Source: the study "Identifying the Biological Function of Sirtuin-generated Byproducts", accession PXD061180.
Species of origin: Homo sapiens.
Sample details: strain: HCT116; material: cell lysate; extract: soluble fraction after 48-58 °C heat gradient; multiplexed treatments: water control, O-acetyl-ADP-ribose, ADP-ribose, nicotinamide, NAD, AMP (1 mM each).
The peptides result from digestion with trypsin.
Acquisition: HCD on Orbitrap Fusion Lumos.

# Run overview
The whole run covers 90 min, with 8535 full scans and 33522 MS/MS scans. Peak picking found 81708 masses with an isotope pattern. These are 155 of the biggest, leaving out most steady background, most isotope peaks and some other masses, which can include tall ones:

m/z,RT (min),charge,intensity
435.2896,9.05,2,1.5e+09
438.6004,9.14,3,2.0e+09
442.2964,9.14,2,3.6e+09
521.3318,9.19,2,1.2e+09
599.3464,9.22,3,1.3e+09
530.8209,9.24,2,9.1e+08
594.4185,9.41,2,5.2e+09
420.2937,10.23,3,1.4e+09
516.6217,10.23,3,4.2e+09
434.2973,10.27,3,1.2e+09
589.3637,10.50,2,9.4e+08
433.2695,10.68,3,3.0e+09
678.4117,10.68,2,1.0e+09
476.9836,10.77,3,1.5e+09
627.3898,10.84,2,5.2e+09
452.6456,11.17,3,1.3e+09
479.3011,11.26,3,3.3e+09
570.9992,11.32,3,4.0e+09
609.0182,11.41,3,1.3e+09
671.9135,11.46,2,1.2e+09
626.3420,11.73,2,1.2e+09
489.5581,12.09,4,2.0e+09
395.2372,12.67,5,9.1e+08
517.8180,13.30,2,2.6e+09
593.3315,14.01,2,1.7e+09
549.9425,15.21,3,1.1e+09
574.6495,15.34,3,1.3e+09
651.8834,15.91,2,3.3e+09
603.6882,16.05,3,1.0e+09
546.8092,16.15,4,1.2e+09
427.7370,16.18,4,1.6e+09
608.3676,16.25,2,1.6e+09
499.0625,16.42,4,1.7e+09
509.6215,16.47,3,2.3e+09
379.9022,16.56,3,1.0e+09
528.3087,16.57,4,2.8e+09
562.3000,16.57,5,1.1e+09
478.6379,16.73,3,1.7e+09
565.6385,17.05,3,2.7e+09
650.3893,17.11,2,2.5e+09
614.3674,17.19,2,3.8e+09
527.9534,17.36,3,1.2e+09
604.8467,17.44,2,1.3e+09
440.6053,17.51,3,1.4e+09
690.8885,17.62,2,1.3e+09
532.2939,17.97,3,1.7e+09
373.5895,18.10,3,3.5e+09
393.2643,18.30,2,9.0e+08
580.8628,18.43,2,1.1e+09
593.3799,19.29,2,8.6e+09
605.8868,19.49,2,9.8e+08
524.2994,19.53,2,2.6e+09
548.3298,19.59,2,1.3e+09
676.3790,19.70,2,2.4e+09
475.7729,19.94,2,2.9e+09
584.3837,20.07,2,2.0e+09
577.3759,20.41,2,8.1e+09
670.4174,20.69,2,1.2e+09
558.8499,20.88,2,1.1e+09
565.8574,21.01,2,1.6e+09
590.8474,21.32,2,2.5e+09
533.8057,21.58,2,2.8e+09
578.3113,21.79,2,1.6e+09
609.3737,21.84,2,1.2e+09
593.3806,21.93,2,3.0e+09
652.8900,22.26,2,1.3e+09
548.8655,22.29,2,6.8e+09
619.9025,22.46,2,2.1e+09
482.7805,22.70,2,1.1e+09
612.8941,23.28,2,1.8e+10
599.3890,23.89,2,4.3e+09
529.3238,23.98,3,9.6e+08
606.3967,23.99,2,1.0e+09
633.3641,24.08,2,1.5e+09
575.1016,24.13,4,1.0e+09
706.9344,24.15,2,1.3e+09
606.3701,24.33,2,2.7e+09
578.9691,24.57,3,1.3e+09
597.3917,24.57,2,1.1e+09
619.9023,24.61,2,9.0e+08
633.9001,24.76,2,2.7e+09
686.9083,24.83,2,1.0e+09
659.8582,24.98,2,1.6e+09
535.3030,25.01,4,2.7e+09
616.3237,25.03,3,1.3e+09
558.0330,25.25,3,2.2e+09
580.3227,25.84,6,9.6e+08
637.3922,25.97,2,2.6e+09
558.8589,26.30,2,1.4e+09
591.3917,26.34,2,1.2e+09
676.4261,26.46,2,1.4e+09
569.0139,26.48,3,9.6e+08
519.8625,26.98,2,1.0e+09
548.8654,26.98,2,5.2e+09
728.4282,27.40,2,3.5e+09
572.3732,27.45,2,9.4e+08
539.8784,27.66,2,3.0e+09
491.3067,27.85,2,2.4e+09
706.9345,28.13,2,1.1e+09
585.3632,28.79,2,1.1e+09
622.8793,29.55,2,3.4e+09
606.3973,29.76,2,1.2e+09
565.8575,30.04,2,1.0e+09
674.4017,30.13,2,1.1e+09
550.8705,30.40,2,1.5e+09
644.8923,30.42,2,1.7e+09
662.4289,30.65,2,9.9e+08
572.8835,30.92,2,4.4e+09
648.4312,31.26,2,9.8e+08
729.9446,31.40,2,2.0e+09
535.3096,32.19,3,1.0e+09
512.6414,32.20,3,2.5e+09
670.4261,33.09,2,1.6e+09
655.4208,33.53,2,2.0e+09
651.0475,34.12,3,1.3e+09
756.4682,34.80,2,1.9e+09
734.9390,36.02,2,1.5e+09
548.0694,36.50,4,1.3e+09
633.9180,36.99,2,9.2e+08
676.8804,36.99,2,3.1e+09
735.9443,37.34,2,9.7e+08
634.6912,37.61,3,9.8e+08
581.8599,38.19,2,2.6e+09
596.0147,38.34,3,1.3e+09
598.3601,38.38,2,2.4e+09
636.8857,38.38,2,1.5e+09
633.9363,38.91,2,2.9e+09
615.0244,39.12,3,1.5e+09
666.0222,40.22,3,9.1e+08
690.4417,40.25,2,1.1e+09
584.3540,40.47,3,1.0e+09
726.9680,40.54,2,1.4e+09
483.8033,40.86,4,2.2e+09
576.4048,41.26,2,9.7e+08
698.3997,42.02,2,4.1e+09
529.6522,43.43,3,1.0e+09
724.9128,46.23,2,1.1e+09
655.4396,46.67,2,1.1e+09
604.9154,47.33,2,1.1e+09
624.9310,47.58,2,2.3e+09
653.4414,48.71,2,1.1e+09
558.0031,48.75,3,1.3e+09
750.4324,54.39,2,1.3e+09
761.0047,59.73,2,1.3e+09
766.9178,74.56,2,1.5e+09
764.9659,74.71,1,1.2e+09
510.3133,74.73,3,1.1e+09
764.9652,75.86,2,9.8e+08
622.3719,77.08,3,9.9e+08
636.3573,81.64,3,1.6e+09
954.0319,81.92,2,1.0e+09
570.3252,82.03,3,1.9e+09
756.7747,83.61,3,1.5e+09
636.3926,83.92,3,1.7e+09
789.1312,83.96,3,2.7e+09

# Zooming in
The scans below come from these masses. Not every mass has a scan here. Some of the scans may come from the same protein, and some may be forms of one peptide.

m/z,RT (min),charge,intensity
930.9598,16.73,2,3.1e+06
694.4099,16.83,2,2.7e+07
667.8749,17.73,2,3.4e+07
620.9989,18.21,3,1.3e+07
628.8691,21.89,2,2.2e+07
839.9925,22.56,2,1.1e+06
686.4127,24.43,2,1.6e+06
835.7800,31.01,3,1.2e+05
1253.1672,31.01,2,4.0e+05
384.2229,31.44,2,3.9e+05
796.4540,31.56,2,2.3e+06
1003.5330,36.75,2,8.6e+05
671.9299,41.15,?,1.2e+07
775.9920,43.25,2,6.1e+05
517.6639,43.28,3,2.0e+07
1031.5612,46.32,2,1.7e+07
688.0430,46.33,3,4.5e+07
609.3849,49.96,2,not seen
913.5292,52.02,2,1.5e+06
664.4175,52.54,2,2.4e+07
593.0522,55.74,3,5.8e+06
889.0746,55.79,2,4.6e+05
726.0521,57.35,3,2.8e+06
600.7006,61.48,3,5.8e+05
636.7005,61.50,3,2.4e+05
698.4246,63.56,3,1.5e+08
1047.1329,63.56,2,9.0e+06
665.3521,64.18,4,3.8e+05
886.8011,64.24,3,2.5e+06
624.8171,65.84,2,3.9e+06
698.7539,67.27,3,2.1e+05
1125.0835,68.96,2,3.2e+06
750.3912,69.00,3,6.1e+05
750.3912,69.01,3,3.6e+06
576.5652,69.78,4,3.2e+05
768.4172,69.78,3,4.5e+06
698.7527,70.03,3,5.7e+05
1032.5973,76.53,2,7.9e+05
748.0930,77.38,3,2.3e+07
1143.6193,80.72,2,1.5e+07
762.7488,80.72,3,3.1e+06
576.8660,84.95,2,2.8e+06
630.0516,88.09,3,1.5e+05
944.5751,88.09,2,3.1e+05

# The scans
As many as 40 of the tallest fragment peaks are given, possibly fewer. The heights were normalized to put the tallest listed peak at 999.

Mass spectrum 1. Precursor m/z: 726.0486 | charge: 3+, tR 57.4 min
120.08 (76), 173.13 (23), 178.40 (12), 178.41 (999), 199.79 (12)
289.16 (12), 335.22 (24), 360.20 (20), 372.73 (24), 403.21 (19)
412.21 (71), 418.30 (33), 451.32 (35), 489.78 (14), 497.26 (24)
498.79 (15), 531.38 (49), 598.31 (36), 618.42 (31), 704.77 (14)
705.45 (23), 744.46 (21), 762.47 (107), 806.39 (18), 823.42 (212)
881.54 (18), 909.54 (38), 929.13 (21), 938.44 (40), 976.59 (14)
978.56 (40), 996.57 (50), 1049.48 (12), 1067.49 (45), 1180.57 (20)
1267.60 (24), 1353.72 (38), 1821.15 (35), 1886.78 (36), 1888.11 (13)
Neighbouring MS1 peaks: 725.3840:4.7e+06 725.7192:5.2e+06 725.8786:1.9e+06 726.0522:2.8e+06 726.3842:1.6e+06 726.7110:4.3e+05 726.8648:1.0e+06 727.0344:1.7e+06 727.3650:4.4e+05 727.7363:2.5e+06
Top hit: [TMTpro]-LLSSGFSLEDPQTHANR
P(correct): 99%
Peak annotations: 120.08 imm F, 289.16 y2+, 360.20 y3+, 403.21 y7-H2O++, 412.21 y7++, 418.30 b1+, 497.26 y4+, 531.38 b2+, 598.31 y5+, 618.42 b3+, 705.45 b4+, 744.46 b5-H2O+, 762.47 b5+, 806.39 y7-NH3+, 823.42 y7+, 881.54 a6+, 909.54 b6+, 938.44 y8+, 978.56 b7-H2O+, 996.57 b7+, 1049.48 y9-H2O+, 1067.49 y9+, 1180.57 y10+, 1267.60 y11+, 1353.72 b10+

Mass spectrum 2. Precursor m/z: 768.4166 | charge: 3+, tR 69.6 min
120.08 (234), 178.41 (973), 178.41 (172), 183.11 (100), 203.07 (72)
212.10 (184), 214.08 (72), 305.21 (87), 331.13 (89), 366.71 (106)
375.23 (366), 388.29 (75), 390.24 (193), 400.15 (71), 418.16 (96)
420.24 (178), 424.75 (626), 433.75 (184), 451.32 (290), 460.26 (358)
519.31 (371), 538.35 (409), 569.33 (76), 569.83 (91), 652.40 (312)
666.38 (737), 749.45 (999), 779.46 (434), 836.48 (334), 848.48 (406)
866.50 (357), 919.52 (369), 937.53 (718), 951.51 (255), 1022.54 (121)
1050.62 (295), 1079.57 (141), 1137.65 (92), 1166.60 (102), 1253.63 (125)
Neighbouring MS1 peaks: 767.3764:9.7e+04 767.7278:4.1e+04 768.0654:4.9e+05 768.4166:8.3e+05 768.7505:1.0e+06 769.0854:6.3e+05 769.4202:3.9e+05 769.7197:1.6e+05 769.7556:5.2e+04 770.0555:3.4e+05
Top hit: [TMTpro]-DVFLSAISSGADSPNSK[TMTpro]
P(correct): 99%
Peak annotations: 120.08 imm F, 203.07 internal-DS, 212.10 internal-PN, 305.21 intact tag, 331.13 internal-SGAD, 366.71 y4-NH3++, 375.23 y4++, 420.24 b1+, 451.32 y1+, 519.31 b2+, 538.35 y2+, 652.40 y3+, 666.38 b3+, 749.45 y4+, 779.46 b4+, 836.48 y5+, 848.48 b5-H2O+, 866.50 b5+, 919.52 b6-H2O+, 937.53 b6+, 951.51 y6+, 1022.54 y7+, 1050.62 b7+, 1079.57 y8+, 1137.65 b8+, 1166.60 y9+, 1253.63 y10+

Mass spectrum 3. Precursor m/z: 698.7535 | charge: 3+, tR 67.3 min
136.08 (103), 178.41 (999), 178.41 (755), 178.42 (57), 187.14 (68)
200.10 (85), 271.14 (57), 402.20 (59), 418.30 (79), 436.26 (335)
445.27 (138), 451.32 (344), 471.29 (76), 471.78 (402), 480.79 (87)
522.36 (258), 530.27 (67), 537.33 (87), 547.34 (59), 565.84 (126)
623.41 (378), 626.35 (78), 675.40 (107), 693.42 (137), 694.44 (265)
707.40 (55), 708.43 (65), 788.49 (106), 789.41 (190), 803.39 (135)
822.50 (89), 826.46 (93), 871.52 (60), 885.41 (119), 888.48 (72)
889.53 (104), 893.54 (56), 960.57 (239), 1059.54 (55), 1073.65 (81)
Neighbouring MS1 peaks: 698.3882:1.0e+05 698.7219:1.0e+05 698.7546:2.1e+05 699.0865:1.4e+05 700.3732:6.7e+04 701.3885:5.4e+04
Top hit: [TMTpro]-IQ[Deamidated]QLTALGAAQATAK[TMTpro]
P(correct): 95%
Peak annotations: 200.10 internal-GAA, 271.14 internal-AAQ, 418.30 b1+, 451.32 y1+, 522.36 y2+, 547.34 b2+, 623.41 y3+, 675.40 b3+, 694.44 y4+, 788.49 b4+, 822.50 y5+, 871.52 b5-H2O+, 889.53 b5+, 893.54 y6+, 960.57 b6+, 1073.65 b7+

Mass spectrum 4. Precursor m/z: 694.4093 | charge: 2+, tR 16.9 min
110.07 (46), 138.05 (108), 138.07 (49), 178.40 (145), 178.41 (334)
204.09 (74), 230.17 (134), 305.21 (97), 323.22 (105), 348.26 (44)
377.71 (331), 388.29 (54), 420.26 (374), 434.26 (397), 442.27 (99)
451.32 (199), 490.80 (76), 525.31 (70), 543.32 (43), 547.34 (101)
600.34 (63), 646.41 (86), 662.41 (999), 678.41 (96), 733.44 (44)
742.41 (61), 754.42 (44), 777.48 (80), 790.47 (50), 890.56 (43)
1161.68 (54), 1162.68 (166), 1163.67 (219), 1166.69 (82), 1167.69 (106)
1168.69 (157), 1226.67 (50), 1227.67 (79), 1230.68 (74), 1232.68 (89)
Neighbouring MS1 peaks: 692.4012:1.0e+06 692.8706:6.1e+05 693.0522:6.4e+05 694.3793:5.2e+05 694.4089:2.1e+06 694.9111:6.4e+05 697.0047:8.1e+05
Top hit: [TMTpro]-EIVSGM[Oxidation]K[TMTpro]
P(correct): 99%
Peak annotations: 305.21 intact tag, 434.26 b1+, 451.32 y1+, 547.34 b2+, 646.41 b3+, 662.41 p-CH4SO++, 678.41 y4-CH4SO+, 733.44 b4+, 742.41 y4+, 777.48 y5-CH4SO+, 790.47 b5+, 890.56 y6-CH4SO+

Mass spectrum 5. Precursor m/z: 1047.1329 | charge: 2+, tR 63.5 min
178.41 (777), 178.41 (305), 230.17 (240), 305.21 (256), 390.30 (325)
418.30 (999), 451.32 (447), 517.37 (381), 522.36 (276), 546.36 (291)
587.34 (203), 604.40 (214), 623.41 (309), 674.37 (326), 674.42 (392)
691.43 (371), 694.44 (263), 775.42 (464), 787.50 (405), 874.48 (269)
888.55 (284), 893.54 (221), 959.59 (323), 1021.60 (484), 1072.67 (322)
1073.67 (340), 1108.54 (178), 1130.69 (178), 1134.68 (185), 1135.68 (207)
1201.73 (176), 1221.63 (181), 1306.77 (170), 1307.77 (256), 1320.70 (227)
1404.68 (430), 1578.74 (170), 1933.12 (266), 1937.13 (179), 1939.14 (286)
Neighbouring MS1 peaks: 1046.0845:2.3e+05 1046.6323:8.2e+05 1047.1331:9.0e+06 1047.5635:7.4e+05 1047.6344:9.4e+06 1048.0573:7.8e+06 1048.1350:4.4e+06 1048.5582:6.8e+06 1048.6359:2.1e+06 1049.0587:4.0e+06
Compared with scan 3, this peptide measures about 0.99 Da lighter. Shared peaks include that scan's b1+, y1+, y2+, y3+, y4+ and y6+. Moved by the same mass: scan 3's b2+ to 546.36, b3+ to 674.42, b4+ to 787.50, b5+ to 888.55, b6+ to 959.59.
Top hit: [TMTpro]-IQQLTALGAAQATAK[TMTpro]
P(correct): 99%
Peak annotations: 305.21 intact tag, 390.30 a1+, 418.30 b1+, 451.32 y1+, 522.36 y2+, 546.36 b2+, 623.41 y3+, 674.42 b3+, 694.44 y4+, 787.50 b4+, 888.55 b5+, 893.54 y6+, 959.59 b6+, 1021.60 y8+, 1072.67 b7+, 1073.67 b7+ isotope, 1134.68 y9+, 1135.68 y9+ isotope, 1306.77 y11+, 1307.77 y11+ isotope

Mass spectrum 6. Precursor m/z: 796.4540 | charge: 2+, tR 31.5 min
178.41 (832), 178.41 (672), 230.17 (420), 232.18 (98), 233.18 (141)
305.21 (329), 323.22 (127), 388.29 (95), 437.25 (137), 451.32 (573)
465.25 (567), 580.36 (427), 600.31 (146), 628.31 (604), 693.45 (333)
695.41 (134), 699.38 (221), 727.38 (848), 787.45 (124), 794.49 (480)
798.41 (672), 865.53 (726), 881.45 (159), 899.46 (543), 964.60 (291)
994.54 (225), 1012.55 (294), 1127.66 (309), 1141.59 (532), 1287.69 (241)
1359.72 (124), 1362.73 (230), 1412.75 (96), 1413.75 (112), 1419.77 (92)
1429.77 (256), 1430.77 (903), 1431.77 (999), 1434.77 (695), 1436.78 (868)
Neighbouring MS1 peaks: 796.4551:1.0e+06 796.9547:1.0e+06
Top hit: [TMTpro]-C[Carbamidomethyl]YVATLEK[TMTpro]
P(correct): 99%
Peak annotations: 305.21 intact tag, 437.25 a1+, 451.32 y1+, 465.25 b1+, 580.36 y2+, 600.31 a2+, 628.31 b2+, 693.45 y3+, 699.38 a3+, 727.38 b3+, 787.45 p-H2O++, 794.49 y4+, 798.41 b4+, 865.53 y5+, 881.45 b5-H2O+, 899.46 b5+, 964.60 y6+, 994.54 b6-H2O+, 1012.55 b6+, 1127.66 y7+, 1141.59 b7+

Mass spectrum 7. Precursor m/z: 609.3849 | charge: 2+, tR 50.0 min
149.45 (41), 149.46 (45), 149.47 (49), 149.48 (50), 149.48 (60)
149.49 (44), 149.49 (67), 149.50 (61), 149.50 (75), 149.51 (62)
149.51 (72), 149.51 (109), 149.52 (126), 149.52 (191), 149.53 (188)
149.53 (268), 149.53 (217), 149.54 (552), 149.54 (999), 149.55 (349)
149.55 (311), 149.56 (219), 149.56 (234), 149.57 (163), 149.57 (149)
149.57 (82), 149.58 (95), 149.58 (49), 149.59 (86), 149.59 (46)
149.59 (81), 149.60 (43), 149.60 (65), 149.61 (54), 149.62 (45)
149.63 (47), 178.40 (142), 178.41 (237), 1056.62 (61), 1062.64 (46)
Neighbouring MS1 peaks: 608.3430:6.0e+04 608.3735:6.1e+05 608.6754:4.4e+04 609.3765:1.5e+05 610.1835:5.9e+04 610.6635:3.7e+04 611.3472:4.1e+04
Top hit: unknown

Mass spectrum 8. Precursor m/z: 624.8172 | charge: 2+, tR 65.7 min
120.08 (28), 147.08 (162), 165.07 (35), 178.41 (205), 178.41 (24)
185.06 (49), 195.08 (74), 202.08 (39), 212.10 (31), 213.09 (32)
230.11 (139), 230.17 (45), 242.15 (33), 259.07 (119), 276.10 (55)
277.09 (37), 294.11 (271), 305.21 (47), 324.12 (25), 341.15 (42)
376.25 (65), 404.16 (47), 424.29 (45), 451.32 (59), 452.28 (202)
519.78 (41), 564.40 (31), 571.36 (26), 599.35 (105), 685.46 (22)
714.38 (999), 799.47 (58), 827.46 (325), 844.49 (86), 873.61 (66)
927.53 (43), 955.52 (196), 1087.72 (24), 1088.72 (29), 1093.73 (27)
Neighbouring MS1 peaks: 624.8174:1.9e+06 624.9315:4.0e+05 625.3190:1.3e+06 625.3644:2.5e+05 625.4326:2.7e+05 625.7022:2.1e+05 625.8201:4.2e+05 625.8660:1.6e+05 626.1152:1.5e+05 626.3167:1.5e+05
Top hit: [TMTpro]-FFDLQM[Oxidation]Q
P(correct): 99%
Peak annotations: 120.08 imm F, 147.08 y1+, 230.11 y2-CH4SO+, 242.15 internal-LQ, 276.10 y2-H2O+, 277.09 y2-NH3+, 294.11 y2+, 305.21 intact tag, 404.16 y3-H2O+, 424.29 a1+, 452.28 b1+, 571.36 a2+, 599.35 b2+, 714.38 b3+, 799.47 a4+, 827.46 b4+, 927.53 a5+, 955.52 b5+

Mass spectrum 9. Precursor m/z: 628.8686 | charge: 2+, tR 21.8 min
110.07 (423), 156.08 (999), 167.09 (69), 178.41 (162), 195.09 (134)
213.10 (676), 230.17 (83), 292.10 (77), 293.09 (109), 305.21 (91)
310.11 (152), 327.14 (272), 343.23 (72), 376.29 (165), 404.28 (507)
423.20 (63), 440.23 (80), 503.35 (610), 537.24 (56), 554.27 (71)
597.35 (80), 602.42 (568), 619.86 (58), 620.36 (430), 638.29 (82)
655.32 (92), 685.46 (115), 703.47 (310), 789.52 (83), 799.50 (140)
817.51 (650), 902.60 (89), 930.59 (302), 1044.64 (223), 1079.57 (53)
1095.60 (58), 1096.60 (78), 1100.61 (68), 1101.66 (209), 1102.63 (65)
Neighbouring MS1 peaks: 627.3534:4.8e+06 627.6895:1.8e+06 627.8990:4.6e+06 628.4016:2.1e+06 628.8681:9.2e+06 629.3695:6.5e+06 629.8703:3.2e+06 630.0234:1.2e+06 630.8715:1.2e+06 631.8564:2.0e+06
Top hit: [TMTpro]-VVVTNLNGH
P(correct): 99%
Peak annotations: 110.07 imm H, 156.08 y1+, 195.09 y2-H2O+, 213.10 y2+, 305.21 intact tag, 310.11 y3-NH3+, 327.14 y3+, 376.29 a1+, 404.28 b1+, 423.20 y4-NH3+, 440.23 y4+, 503.35 b2+, 537.24 y5-NH3+, 554.27 y5+, 602.42 b3+, 619.86 p-H2O++, 620.36 p-NH3++, 638.29 y6-NH3+, 655.32 y6+, 685.46 b4-H2O+, 703.47 b4+, 789.52 a5+, 799.50 b5-H2O+, 817.51 b5+, 902.60 a6+, 930.59 b6+, 1044.64 b7+, 1101.66 b8+

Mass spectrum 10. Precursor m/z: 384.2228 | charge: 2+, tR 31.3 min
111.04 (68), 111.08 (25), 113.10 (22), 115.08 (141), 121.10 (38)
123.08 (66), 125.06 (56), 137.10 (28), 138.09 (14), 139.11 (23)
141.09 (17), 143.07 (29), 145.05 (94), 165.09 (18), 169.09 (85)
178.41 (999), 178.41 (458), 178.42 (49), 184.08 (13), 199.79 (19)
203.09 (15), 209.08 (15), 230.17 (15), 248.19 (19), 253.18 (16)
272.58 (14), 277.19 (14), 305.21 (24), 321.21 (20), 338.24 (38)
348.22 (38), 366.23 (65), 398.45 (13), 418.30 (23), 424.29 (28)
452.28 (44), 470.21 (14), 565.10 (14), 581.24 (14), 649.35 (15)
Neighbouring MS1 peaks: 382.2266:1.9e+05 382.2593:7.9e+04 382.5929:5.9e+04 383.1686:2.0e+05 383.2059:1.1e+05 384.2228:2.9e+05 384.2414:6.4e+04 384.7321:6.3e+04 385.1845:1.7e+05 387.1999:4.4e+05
Top hit: no reliable match

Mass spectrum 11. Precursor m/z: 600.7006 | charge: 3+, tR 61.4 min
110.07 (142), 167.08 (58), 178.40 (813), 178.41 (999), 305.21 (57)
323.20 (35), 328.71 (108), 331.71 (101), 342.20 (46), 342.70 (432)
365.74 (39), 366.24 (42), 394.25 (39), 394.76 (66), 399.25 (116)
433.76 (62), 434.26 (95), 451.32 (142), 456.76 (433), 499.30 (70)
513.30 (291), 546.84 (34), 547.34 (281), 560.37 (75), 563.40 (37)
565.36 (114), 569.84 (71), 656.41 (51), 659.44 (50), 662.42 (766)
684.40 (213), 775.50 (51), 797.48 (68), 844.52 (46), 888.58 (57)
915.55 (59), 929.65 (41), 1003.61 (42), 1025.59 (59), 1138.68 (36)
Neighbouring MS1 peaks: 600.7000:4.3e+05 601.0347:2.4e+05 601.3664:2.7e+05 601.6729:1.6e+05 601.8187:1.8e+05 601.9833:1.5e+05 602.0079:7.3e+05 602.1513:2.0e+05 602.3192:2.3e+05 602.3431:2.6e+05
Top hit: [TMTpro]-ELHIN[Deamidated]LIPNK[TMTpro]
P(correct): 99%
Peak annotations: 110.07 imm H, 305.21 intact tag, 323.20 y3-NH3++, 331.71 y3++, 342.20 internal-IN[Deamidated]L, 342.70 b3++, 399.25 b4++, 434.26 b1+, 451.32 y1+, 456.76 b5++, 513.30 b6++, 547.34 b2+, 565.36 y2+, 569.84 b7++, 656.41 a3+, 662.42 y3+, 684.40 b3+, 775.50 y4+, 797.48 b4+, 888.58 y5+, 1003.61 y6+, 1025.59 b6+, 1138.68 b7+

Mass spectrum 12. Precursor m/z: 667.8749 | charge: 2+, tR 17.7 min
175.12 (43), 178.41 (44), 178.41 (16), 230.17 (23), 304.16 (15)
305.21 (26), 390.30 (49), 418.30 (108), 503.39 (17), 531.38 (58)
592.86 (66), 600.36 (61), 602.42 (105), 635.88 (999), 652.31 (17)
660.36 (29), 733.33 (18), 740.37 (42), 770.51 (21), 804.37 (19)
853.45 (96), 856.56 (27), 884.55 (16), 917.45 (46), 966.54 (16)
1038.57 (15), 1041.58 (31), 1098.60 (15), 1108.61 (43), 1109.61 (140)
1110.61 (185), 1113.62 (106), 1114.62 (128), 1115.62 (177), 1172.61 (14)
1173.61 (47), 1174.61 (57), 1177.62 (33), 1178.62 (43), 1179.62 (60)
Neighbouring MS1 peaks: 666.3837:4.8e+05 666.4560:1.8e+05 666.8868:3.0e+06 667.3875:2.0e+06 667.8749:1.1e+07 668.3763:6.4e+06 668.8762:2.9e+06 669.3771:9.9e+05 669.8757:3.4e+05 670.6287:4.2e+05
Top hit: [TMTpro]-IIAPANM[Oxidation]ER
P(correct): 99%
Peak annotations: 175.12 y1+, 304.16 y2+, 305.21 intact tag, 390.30 a1+, 418.30 b1+, 503.39 a2+, 531.38 b2+, 602.42 b3+, 635.88 p-CH4SO++, 733.33 y6+, 740.37 y7-CH4SO+, 770.51 b5+, 804.37 y7+, 853.45 y8-CH4SO+, 856.56 a6+, 884.55 b6+, 917.45 y8+

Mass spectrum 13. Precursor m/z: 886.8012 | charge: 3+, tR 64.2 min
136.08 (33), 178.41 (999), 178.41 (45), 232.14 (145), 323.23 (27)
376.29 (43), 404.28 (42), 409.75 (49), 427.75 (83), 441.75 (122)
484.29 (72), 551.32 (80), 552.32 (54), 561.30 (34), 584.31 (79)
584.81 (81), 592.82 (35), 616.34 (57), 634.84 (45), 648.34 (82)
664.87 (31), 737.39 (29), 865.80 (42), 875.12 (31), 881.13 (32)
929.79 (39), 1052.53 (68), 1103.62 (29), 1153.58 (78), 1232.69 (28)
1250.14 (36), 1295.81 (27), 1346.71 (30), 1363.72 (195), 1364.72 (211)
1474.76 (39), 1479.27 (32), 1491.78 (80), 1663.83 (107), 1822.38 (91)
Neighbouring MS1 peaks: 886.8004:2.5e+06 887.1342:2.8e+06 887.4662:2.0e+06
Top hit: [TMTpro]-VM[Oxidation]PPHIGDQPLTGAYTVTLDGR
P(correct): 90%
Peak annotations: 136.08 imm Y, 232.14 y2+, 376.29 a1+, 404.28 b1+, 441.75 b5++, 551.32 b2+, 561.30 y5+, 584.31 b8++, 584.81 b8++ isotope, 648.34 b9++, 737.39 y14-H2O++, 881.13 p-NH3+++, 1052.53 y10+, 1103.62 b8-CH4SO+, 1153.58 y11+, 1363.72 y13+, 1364.72 y13+ isotope, 1474.76 y14-NH3+, 1491.78 y14+, 1663.83 y16+

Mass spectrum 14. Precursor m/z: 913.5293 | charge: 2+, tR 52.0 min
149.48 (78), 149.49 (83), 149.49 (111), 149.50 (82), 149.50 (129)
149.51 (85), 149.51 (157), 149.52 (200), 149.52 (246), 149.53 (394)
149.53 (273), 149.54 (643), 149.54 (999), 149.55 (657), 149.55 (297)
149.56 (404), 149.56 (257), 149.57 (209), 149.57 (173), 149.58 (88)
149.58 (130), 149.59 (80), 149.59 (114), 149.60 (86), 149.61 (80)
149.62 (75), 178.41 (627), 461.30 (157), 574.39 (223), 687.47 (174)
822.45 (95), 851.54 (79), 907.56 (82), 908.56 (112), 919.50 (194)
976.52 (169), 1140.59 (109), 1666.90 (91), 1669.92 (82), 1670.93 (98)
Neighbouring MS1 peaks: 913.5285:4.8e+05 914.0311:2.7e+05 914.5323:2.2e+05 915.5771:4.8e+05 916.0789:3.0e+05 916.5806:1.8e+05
Top hit: [TMTpro]-GVLLYGPPGC[Carbamidomethyl]GK[TMTpro]
P(correct): 90%
Peak annotations: 461.30 b2+, 574.39 b3+, 687.47 b4+, 822.45 y5+, 907.56 b6+, 919.50 y6+, 976.52 y7+

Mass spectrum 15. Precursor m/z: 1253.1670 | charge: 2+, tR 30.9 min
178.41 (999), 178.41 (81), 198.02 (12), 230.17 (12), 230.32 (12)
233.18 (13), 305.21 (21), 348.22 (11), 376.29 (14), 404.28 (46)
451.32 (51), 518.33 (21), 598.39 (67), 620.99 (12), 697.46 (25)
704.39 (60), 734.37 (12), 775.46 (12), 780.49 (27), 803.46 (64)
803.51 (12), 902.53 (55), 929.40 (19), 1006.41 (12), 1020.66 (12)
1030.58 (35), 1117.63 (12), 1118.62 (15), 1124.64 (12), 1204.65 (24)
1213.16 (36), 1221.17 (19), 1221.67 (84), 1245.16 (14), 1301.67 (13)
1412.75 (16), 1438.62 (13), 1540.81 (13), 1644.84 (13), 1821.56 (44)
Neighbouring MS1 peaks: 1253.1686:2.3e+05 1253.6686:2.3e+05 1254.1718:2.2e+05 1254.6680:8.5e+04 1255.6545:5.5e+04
Top hit: [TMTpro]-VNGEVVQSSNTNQM[Oxidation]VFK[TMTpro]
P(correct): 99%
Peak annotations: 305.21 intact tag, 376.29 a1+, 404.28 b1+, 451.32 y1+, 518.33 b2+, 598.39 y2+, 697.46 y3+, 704.39 b4+, 775.46 a5+, 780.49 y4-CH4SO+, 803.46 b5+, 902.53 b6+, 1030.58 b7+, 1204.65 b9+, 1221.17 p-CH4SO++, 1301.67 y8+

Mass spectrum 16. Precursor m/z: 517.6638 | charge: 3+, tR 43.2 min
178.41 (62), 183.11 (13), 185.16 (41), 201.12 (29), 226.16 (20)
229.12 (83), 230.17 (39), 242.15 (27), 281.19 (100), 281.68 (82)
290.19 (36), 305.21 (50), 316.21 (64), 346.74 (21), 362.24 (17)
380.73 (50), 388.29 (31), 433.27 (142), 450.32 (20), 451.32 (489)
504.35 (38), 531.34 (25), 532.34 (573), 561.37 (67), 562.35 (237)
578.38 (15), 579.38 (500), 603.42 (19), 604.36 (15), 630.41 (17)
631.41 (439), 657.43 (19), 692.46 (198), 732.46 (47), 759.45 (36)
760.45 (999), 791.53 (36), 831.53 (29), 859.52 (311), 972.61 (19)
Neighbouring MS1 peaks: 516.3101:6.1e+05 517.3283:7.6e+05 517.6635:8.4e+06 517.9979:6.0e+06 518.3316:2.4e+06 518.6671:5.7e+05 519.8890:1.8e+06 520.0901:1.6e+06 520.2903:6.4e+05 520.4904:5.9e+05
Top hit: [TMTpro]-GAVVEVIQK[TMTpro]
P(correct): 99%
Peak annotations: 201.12 internal-VE-CO, 226.16 y1++, 229.12 internal-VE, 242.15 internal-IQ, 281.68 y2-NH3++, 290.19 y2++, 305.21 intact tag, 346.74 y3++, 362.24 b1+, 433.27 b2+, 451.32 y1+, 504.35 a3+, 532.34 b3+, 561.37 y2-H2O+, 562.35 y2-NH3+, 579.38 y2+, 603.42 a4+, 631.41 b4+, 692.46 y3+, 732.46 a5+, 760.45 b5+, 791.53 y4+, 831.53 a6+, 859.52 b6+, 972.61 b7+

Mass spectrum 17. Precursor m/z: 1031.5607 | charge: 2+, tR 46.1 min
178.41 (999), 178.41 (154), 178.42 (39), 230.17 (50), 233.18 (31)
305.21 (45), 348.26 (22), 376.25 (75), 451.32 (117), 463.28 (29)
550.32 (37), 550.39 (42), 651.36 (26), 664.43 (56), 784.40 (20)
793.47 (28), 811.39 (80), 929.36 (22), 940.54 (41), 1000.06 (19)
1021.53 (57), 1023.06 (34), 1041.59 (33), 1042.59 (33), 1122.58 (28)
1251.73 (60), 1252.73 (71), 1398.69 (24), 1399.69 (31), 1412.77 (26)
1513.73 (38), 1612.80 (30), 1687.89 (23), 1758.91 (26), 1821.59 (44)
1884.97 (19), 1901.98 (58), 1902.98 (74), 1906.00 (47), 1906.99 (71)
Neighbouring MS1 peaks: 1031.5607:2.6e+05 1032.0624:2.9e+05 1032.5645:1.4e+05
Top hit: [TMTpro]-ASSTC[Carbamidomethyl]PLTFENVK[TMTpro]
P(correct): 99%
Peak annotations: 305.21 intact tag, 348.26 a1+, 376.25 b1+, 451.32 y1+, 463.28 b2+, 550.32 b3+, 550.39 y2+, 651.36 b4+, 664.43 y3+, 793.47 y4+, 811.39 b5+, 940.54 y5+, 1021.53 b7+, 1023.06 p-NH3++, 1041.59 y6+, 1042.59 y6+ isotope, 1122.58 b8+, 1251.73 y8+, 1252.73 y8+ isotope, 1398.69 b10+, 1399.69 b10+ isotope

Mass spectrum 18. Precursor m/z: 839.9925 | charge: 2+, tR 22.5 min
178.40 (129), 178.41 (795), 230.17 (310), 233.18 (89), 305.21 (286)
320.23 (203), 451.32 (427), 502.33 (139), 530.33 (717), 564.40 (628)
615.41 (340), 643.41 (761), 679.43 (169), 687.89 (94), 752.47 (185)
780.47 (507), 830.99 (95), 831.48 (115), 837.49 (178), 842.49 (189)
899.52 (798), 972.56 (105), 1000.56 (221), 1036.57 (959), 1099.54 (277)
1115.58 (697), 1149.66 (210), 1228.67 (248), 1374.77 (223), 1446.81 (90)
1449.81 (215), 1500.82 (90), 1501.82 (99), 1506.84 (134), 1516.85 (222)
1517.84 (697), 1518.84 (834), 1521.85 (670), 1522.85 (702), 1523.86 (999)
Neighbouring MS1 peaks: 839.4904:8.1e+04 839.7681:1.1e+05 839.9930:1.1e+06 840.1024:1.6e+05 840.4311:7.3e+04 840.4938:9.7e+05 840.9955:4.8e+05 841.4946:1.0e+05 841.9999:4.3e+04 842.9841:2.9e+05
Top hit: [TMTpro]-PQIHGYDLK[TMTpro]
P(correct): 99%
Peak annotations: 305.21 intact tag, 451.32 y1+, 502.33 a2+, 530.33 b2+, 564.40 y2+, 615.41 a3+, 643.41 b3+, 679.43 y3+, 752.47 a4+, 780.47 b4+, 830.99 p-H2O++, 831.48 p-NH3++, 837.49 b5+, 842.49 y4+, 899.52 y5+, 972.56 a6+, 1000.56 b6+, 1036.57 y6+, 1115.58 b7+, 1149.66 y7+, 1228.67 b8+

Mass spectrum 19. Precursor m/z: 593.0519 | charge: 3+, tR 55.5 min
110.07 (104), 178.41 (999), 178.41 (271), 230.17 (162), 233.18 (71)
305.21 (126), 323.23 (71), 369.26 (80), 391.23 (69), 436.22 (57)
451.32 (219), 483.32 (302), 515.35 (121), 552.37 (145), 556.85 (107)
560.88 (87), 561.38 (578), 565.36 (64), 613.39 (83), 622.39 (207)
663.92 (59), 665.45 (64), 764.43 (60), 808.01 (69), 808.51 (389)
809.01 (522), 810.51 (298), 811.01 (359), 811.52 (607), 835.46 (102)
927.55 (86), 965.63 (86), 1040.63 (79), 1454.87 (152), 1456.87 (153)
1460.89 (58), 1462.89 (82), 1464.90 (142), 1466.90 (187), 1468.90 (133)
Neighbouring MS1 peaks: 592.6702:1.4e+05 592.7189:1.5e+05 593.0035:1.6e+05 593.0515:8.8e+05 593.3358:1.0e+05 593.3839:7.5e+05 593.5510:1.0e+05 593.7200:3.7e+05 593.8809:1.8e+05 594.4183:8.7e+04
Top hit: [TMTpro]-K[TMTpro]IDFLTK[TMTpro]
P(correct): 99%
Peak annotations: 305.21 intact tag, 369.26 b1++, 451.32 y1+, 483.32 b3++, 552.37 y2+, 556.85 b4++, 613.39 b5++, 663.92 b6++, 665.45 y3+, 927.55 y5+, 965.63 b3+, 1040.63 y6+

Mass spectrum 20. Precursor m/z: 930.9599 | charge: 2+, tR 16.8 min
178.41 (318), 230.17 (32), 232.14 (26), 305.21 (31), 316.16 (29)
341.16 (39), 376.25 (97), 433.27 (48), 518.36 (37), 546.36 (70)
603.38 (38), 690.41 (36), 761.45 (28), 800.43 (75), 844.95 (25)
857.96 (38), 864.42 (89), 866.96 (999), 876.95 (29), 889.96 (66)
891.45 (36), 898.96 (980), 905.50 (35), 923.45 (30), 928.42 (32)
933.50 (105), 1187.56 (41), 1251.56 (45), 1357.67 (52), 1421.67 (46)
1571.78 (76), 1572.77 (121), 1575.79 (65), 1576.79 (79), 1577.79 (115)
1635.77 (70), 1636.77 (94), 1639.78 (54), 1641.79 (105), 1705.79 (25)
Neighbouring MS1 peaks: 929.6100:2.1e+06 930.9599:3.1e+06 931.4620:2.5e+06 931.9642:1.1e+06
Top hit: [TMTpro]-AGLGSAGDM[Oxidation]TLSM[Oxidation]TGR
P(correct): 90%
Peak annotations: 232.14 y2+, 305.21 intact tag, 316.16 y3-NH3+, 376.25 b1+, 433.27 b2+, 518.36 a3+, 546.36 b3+, 603.38 b4+, 690.41 b5+, 761.45 b6+, 864.42 y8-CH4SO+, 898.96 p-CH4SO++, 905.50 a8+, 928.42 y8+, 933.50 b8+, 1251.56 y13-CH4SO+, 1421.67 y15-CH4SO+

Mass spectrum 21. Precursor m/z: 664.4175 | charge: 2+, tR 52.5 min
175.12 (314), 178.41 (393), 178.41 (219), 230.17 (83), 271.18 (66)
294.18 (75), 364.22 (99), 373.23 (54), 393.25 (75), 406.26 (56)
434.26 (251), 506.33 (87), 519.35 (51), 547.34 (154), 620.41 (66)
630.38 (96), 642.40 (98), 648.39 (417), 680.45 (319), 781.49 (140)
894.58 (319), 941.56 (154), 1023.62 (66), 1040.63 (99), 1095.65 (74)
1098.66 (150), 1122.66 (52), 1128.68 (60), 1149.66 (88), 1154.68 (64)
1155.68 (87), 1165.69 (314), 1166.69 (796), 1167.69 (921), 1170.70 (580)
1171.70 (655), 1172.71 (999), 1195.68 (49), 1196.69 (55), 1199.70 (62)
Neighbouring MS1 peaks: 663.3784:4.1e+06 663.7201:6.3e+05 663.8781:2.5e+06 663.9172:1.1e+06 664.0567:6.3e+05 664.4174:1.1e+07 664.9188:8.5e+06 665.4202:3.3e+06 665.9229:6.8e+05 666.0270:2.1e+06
Top hit: [TMTpro]-EITPPVVLR
P(correct): 99%
Peak annotations: 175.12 y1+, 271.18 y2-NH3+, 294.18 internal-PPV, 393.25 internal-PPVV, 406.26 a1+, 434.26 b1+, 506.33 internal-PPVVL, 519.35 a2+, 547.34 b2+, 630.38 b3-H2O+, 648.39 b3+, 680.45 y6+, 781.49 y7+, 894.58 y8+, 941.56 b6+, 1040.63 b7+

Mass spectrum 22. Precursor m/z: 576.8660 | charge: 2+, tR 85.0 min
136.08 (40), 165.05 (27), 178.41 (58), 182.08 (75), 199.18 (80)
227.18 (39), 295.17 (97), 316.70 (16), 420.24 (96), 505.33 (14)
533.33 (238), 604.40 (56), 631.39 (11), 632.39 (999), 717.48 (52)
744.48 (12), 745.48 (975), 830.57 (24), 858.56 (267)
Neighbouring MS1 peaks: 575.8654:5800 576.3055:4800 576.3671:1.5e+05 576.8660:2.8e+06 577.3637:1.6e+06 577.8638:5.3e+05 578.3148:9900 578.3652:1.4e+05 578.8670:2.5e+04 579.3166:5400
Top hit: [TMTpro]-DLVILLY
P(correct): 99%
Peak annotations: 136.08 imm Y, 182.08 y1+, 199.18 internal-IL-CO, 227.18 internal-IL, 295.17 y2+, 420.24 b1+, 505.33 a2+, 533.33 b2+, 604.40 a3+, 632.39 b3+, 717.48 a4+, 745.48 b4+, 830.57 a5+, 858.56 b5+

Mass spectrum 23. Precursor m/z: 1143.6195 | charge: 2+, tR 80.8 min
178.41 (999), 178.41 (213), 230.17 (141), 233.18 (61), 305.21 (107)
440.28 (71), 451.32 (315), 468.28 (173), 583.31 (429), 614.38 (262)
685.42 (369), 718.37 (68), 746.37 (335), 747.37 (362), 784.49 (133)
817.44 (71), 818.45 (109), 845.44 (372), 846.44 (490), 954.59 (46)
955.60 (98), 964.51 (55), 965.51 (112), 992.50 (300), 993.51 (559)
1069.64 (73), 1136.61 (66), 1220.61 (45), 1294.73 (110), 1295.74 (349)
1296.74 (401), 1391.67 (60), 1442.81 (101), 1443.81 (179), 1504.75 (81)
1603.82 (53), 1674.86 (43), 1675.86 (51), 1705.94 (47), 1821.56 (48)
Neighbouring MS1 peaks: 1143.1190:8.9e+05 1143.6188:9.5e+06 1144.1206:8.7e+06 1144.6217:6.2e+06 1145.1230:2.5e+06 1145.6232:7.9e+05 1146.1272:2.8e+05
Top hit: [TMTpro]-YDYVFPENGLVAYK[TMTpro]
P(correct): 99%
Peak annotations: 305.21 intact tag, 440.28 a1+, 451.32 y1+, 468.28 b1+, 583.31 b2+, 614.38 y2+, 685.42 y3+, 718.37 a3+, 746.37 b3+, 784.49 y4+, 817.44 a4+, 845.44 b4+, 954.59 y6+, 964.51 a5+, 992.50 b5+, 1294.73 y9+

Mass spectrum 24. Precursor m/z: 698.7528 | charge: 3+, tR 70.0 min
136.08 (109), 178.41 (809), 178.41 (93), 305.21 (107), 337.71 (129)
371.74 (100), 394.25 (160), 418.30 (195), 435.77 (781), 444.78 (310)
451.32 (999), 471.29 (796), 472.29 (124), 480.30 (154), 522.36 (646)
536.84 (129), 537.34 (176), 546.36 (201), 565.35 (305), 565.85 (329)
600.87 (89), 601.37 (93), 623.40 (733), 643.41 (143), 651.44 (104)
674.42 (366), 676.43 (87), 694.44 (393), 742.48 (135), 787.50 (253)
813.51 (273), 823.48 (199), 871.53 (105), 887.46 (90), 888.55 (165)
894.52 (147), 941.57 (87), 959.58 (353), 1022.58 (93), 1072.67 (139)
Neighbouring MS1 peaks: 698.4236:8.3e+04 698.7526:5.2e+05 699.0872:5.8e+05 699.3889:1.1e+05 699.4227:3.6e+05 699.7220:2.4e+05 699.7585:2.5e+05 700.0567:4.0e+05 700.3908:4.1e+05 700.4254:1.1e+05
Same precursor as scan 3, but 3 min later. A modification may sit on another residue here, which would move the fragments between the two sites. The peaks in common include scan 3's b1+, y1+, y2+, y3+ and y4+.
Top hit: [TMTpro]-IQQLTALGAAQ[Deamidated]ATAK[TMTpro]
P(correct): 99%
Peak annotations: 305.21 intact tag, 418.30 b1+, 451.32 y1+, 522.36 y2+, 546.36 b2+, 623.40 y3+, 674.42 b3+, 676.43 y4-H2O+, 694.44 y4+, 787.50 b4+, 823.48 y5+, 871.53 b5-NH3+, 888.55 b5+, 894.52 y6+, 941.57 b6-H2O+, 959.58 b6+, 1022.58 y8+, 1072.67 b7+

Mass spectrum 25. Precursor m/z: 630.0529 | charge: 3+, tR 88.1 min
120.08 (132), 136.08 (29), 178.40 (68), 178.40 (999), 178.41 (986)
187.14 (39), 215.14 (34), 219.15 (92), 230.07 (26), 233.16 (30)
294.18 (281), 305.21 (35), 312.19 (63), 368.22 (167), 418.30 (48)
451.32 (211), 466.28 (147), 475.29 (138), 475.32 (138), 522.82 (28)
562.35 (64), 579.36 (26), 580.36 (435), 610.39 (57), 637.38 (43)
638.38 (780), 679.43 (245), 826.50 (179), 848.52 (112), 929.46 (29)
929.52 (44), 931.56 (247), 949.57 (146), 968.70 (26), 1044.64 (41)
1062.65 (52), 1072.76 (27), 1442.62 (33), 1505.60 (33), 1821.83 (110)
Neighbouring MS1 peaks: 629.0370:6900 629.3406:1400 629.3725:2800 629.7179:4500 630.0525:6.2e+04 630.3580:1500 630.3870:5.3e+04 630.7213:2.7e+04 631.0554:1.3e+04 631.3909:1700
Top hit: [TMTpro]-IGYPITLFVEK[TMTpro]
P(correct): 99%
Peak annotations: 120.08 imm F, 136.08 imm Y, 187.14 internal-IT-CO, 215.14 internal-IT, 294.18 internal-PIT-H2O, 305.21 intact tag, 312.19 internal-PIT, 418.30 b1+, 451.32 y1+, 475.32 b2+, 562.35 y2-H2O+, 580.36 y2+, 610.39 a3+, 638.38 b3+, 679.43 y3+, 826.50 y4+, 848.52 b5+, 931.56 b6-H2O+, 949.57 b6+, 1044.64 b7-H2O+, 1062.65 b7+

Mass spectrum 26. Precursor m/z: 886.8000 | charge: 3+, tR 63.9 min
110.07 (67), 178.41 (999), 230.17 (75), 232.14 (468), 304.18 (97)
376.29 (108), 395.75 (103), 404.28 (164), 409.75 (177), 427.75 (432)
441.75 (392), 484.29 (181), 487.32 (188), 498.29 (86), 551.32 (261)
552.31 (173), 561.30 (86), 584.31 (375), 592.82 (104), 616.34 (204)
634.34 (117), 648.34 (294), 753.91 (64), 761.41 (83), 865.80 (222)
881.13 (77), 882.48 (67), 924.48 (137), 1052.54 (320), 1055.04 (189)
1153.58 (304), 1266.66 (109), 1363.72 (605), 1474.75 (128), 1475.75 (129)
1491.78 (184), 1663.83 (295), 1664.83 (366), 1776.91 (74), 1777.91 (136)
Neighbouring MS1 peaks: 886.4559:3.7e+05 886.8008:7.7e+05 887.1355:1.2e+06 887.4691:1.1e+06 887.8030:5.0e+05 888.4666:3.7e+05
The same precursor as scan 13 and at about the same time. The peaks in common include scan 13's b9++, y2+, y5+, y10+, y11+, y13+, y14+ and y16+.
Top hit: [TMTpro]-VM[Oxidation]PPHIGDQPLTGAYTVTLDGR
P(correct): 99%
Peak annotations: 110.07 imm H, 232.14 y2+, 376.29 a1+, 404.28 b1+, 441.75 b5++, 487.32 b2-CH4SO+, 498.29 b6++, 551.32 b2+, 561.30 y5+, 584.31 b8++, 648.34 b9++, 761.41 y7+, 881.13 p-NH3+++, 882.48 b5+, 924.48 y8+, 1052.54 y10+, 1153.58 y11+, 1266.66 y12+, 1363.72 y13+, 1474.75 y14-NH3+, 1475.75 y14-NH3+ isotope, 1491.78 y14+, 1663.83 y16+, 1664.83 y16+ isotope, 1776.91 y17+, 1777.91 y17+ isotope

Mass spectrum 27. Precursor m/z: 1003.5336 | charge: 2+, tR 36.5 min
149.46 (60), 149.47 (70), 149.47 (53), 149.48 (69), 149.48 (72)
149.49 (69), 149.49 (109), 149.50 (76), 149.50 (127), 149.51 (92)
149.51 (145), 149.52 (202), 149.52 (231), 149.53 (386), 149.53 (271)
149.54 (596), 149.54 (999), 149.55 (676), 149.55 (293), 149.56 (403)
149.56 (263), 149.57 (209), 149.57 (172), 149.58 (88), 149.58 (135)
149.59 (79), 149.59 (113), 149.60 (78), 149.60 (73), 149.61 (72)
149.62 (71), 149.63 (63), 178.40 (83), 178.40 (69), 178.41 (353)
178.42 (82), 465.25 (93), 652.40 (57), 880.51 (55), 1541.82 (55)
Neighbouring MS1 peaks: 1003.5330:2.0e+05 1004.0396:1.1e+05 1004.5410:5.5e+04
Top hit: [TMTpro]-C[Carbamidomethyl]PSSYNILDNSK[TMTpro]
P(correct): 90%
Peak annotations: 465.25 b1+, 652.40 y3+, 880.51 y5+, 1541.82 y11+

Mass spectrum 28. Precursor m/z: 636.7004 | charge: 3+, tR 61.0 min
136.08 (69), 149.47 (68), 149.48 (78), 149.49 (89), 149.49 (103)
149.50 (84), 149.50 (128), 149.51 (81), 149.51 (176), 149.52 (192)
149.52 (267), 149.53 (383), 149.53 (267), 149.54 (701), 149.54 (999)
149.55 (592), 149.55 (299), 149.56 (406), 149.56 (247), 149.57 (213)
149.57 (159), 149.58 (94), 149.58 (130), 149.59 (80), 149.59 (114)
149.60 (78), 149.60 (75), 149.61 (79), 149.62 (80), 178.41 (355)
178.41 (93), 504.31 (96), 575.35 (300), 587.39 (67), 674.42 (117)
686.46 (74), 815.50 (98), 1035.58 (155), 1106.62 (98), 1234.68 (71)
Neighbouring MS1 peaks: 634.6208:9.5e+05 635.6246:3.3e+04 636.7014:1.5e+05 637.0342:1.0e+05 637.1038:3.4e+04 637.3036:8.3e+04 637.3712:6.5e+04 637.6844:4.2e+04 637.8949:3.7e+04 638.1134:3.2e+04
Top hit: [TMTpro]-AQAVQAGYEVTVLVR
P(correct): 90%
Peak annotations: 136.08 imm Y, 504.31 b2+, 575.35 b3+, 587.39 y5+, 674.42 b4+, 686.46 y6+, 815.50 y7+, 1035.58 y9+, 1106.62 y10+, 1234.68 y11+

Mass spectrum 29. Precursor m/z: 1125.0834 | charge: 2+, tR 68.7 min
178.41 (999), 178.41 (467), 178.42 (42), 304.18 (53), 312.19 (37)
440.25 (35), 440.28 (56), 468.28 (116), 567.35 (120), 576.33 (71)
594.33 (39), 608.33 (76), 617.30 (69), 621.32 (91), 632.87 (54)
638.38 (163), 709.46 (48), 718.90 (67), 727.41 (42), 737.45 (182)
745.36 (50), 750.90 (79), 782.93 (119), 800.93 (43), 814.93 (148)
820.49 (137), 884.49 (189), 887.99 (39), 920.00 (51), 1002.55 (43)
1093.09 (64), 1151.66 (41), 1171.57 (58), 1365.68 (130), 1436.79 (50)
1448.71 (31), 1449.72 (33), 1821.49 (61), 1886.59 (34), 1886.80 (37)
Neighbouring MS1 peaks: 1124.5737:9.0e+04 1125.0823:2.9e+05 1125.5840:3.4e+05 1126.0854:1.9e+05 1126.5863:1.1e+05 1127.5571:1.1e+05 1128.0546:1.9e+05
Top hit: [TMTpro]-YVAVM[Oxidation]PPHIGDQPLTGAY
P(correct): 99%
Peak annotations: 312.19 internal-PLT, 440.25 internal-QPLT, 440.28 a1+, 468.28 b1+, 567.35 b2+, 617.30 internal-PPHIGD, 621.32 y6+, 638.38 b3+, 709.46 a4+, 737.45 b4+, 750.90 b11++, 814.93 b12++, 820.49 b5-CH4SO+, 884.49 b5+, 920.00 b14++, 1093.09 p-CH4SO++, 1151.66 b8-CH4SO+, 1171.57 y11+, 1365.68 y13+, 1436.79 b11-CH4SO+, 1448.71 y14-CH4SO+, 1449.72 y14-CH4SO+ isotope

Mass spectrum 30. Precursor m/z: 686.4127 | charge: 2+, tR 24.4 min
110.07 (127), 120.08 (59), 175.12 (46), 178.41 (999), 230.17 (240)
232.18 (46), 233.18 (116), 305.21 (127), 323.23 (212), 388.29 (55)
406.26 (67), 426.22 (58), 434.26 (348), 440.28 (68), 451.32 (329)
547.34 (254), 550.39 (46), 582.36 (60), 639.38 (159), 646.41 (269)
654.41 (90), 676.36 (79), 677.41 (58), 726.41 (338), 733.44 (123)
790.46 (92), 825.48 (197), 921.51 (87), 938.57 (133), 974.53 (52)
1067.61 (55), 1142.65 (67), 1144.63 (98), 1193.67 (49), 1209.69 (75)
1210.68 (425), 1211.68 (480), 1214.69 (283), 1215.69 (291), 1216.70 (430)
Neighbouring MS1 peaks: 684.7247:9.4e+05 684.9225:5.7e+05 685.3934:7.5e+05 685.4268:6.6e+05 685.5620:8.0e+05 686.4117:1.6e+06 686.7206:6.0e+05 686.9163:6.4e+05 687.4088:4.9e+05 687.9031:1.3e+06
Against scan 4, this peptide measures about 15.99 Da lighter. The peaks in common include that scan's b1+, b2+, b3+, b4+, b5+ and y1+. Moved by the same mass: that scan's y4+ to 726.41.
Top hit: [TMTpro]-EIVSGMK[TMTpro]
P(correct): 99%
Peak annotations: 305.21 intact tag, 406.26 a1+, 434.26 b1+, 451.32 y1+, 547.34 b2+, 582.36 y2+, 639.38 y3+, 646.41 b3+, 677.41 p-H2O++, 726.41 y4+, 733.44 b4+, 790.46 b5+, 825.48 y5+, 921.51 b6+, 938.57 y6+

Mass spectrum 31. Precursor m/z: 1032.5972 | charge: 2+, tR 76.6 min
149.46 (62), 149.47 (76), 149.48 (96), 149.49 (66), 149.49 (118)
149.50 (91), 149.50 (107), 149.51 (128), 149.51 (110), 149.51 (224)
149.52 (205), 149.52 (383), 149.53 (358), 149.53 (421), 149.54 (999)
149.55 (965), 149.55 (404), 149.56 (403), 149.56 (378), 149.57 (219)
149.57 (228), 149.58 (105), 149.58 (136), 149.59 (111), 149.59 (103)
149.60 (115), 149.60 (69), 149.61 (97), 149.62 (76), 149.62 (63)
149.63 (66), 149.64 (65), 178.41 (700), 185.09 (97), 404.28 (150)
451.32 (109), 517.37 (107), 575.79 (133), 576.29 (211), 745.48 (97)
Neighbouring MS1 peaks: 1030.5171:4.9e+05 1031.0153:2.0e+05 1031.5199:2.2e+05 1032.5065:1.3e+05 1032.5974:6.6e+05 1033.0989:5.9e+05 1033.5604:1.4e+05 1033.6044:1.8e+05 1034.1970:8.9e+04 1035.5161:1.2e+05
Top hit: [TMTpro]-VLIDVGTGYYVEK[TMTpro]
P(correct): 40%
Not ruled out: something else - 60%
Peak annotations: 404.28 b1+, 451.32 y1+, 517.37 b2+, 745.48 b4+

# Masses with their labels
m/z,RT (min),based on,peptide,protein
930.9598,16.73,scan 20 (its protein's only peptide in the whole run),[TMTpro]-AGLGSAGDM[Oxidation]TLSM[Oxidation]TGR,CCDC9 (rests on one peptide)
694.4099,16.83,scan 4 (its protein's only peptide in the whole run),[TMTpro]-EIVSGM[Oxidation]K[TMTpro],ARHGDIA (rests on one peptide)
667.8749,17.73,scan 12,[TMTpro]-IIAPANM[Oxidation]ER,ABI1
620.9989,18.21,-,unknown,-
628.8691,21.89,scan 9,[TMTpro]-VVVTNLNGH,ELP2
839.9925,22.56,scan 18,[TMTpro]-PQIHGYDLK[TMTpro],ELP2
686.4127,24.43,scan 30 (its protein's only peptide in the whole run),[TMTpro]-EIVSGMK[TMTpro],ARHGDIA (rests on one peptide)
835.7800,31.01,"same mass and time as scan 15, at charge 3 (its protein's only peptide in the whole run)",[TMTpro]-VNGEVVQSSNTNQM[Oxidation]VFK[TMTpro],FAHD2B (rests on one peptide)
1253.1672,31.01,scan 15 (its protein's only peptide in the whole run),[TMTpro]-VNGEVVQSSNTNQM[Oxidation]VFK[TMTpro],FAHD2B (rests on one peptide)
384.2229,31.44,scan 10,unknown,-
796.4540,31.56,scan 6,[TMTpro]-C[Carbamidomethyl]YVATLEK[TMTpro],TRIP6
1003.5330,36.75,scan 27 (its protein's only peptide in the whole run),[TMTpro]-C[Carbamidomethyl]PSSYNILDNSK[TMTpro],NT5C3B (rests on one peptide)
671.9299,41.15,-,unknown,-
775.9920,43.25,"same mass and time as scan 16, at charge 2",[TMTpro]-GAVVEVIQK[TMTpro],SH3PXD2B
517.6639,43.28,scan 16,[TMTpro]-GAVVEVIQK[TMTpro],SH3PXD2B
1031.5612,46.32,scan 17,[TMTpro]-ASSTC[Carbamidomethyl]PLTFENVK[TMTpro],ACADSB
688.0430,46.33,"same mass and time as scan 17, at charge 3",[TMTpro]-ASSTC[Carbamidomethyl]PLTFENVK[TMTpro],ACADSB
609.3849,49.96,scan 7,unknown,-
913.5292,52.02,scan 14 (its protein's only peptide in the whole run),[TMTpro]-GVLLYGPPGC[Carbamidomethyl]GK[TMTpro],ATAD1 (rests on one peptide)
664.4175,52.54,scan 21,[TMTpro]-EITPPVVLR,NPM1
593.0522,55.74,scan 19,[TMTpro]-K[TMTpro]IDFLTK[TMTpro],PFDN5
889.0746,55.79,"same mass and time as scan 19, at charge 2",[TMTpro]-K[TMTpro]IDFLTK[TMTpro],PFDN5
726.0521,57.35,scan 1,[TMTpro]-LLSSGFSLEDPQTHANR,HSP90AA1
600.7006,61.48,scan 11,[TMTpro]-ELHIN[Deamidated]LIPNK[TMTpro],HSP90AA1 (or a close relative)
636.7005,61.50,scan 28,[TMTpro]-AQAVQAGYEVTVLVR,BLVRB
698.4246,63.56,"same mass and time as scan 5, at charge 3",[TMTpro]-IQQLTALGAAQATAK[TMTpro],PFDN5
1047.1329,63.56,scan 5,[TMTpro]-IQQLTALGAAQATAK[TMTpro],PFDN5
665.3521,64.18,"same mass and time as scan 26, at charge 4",[TMTpro]-VM[Oxidation]PPHIGDQPLTGAYTVTLDGR,BLVRB
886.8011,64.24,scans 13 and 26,[TMTpro]-VM[Oxidation]PPHIGDQPLTGAYTVTLDGR,BLVRB
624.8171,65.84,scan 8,[TMTpro]-FFDLQM[Oxidation]Q,SH3PXD2B (or a close relative)
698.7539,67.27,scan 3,[TMTpro]-IQ[Deamidated]QLTALGAAQATAK[TMTpro],PFDN5
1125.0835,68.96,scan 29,[TMTpro]-YVAVM[Oxidation]PPHIGDQPLTGAY,BLVRB
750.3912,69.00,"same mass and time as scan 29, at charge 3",[TMTpro]-YVAVM[Oxidation]PPHIGDQPLTGAY,BLVRB
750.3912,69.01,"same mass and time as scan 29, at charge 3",[TMTpro]-YVAVM[Oxidation]PPHIGDQPLTGAY,BLVRB
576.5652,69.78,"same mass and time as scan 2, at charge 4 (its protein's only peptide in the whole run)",[TMTpro]-DVFLSAISSGADSPNSK[TMTpro],TDRD7 (rests on one peptide)
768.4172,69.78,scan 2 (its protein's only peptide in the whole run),[TMTpro]-DVFLSAISSGADSPNSK[TMTpro],TDRD7 (rests on one peptide)
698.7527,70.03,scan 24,[TMTpro]-IQQLTALGAAQ[Deamidated]ATAK[TMTpro],PFDN5
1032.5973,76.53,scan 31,[TMTpro]-VLIDVGTGYYVEK[TMTpro] (only a guess),"PFDN5, if the peptide is right"
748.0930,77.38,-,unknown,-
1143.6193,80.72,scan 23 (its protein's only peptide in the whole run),[TMTpro]-YDYVFPENGLVAYK[TMTpro],PMM2 (rests on one peptide)
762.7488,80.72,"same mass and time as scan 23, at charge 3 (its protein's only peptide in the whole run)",[TMTpro]-YDYVFPENGLVAYK[TMTpro],PMM2 (rests on one peptide)
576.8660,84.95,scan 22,[TMTpro]-DLVILLY,HSP90AA1 (or a close relative)
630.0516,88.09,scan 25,[TMTpro]-IGYPITLFVEK[TMTpro],HSP90AA1 (or a close relative)
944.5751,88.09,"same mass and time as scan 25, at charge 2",[TMTpro]-IGYPITLFVEK[TMTpro],HSP90AA1 (or a close relative)

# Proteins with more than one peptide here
- Scans 1, 11, 22 and 25: 4 peptides of Heat shock protein HSP 90-alpha (HSP90AA1, P07900). These scans cover residues 75-84, 214-224, 661-667 and 671-687 of its 732 residues. 3 of the peptides could also come from a close relative.
- Scans 3, 5, 19 and 24: 2 peptides of Prefoldin subunit 5 (PFDN5, Q99471). These scans cover residues 106-112 and 139-153 of its 154 residues. Scan 31 may belong here too.
- Scans 8 and 16: 2 peptides of SH3 and PX domain-containing protein 2B (SH3PXD2B, A1X283). These scans cover residues 48-54 and 245-253 of its 911 residues. 1 of the peptides could also come from a close relative.
- Scans 9 and 18: 2 peptides of Elongator complex protein 2 (ELP2, Q6IA86). These scans cover residues 49-57 and 434-442 of its 826 residues.
- Scans 13, 26, 28 and 29: 3 peptides of Flavin reductase (NADPH) (BLVRB, P30043). These scans cover residues 21-35 and 146-170 of its 206 residues.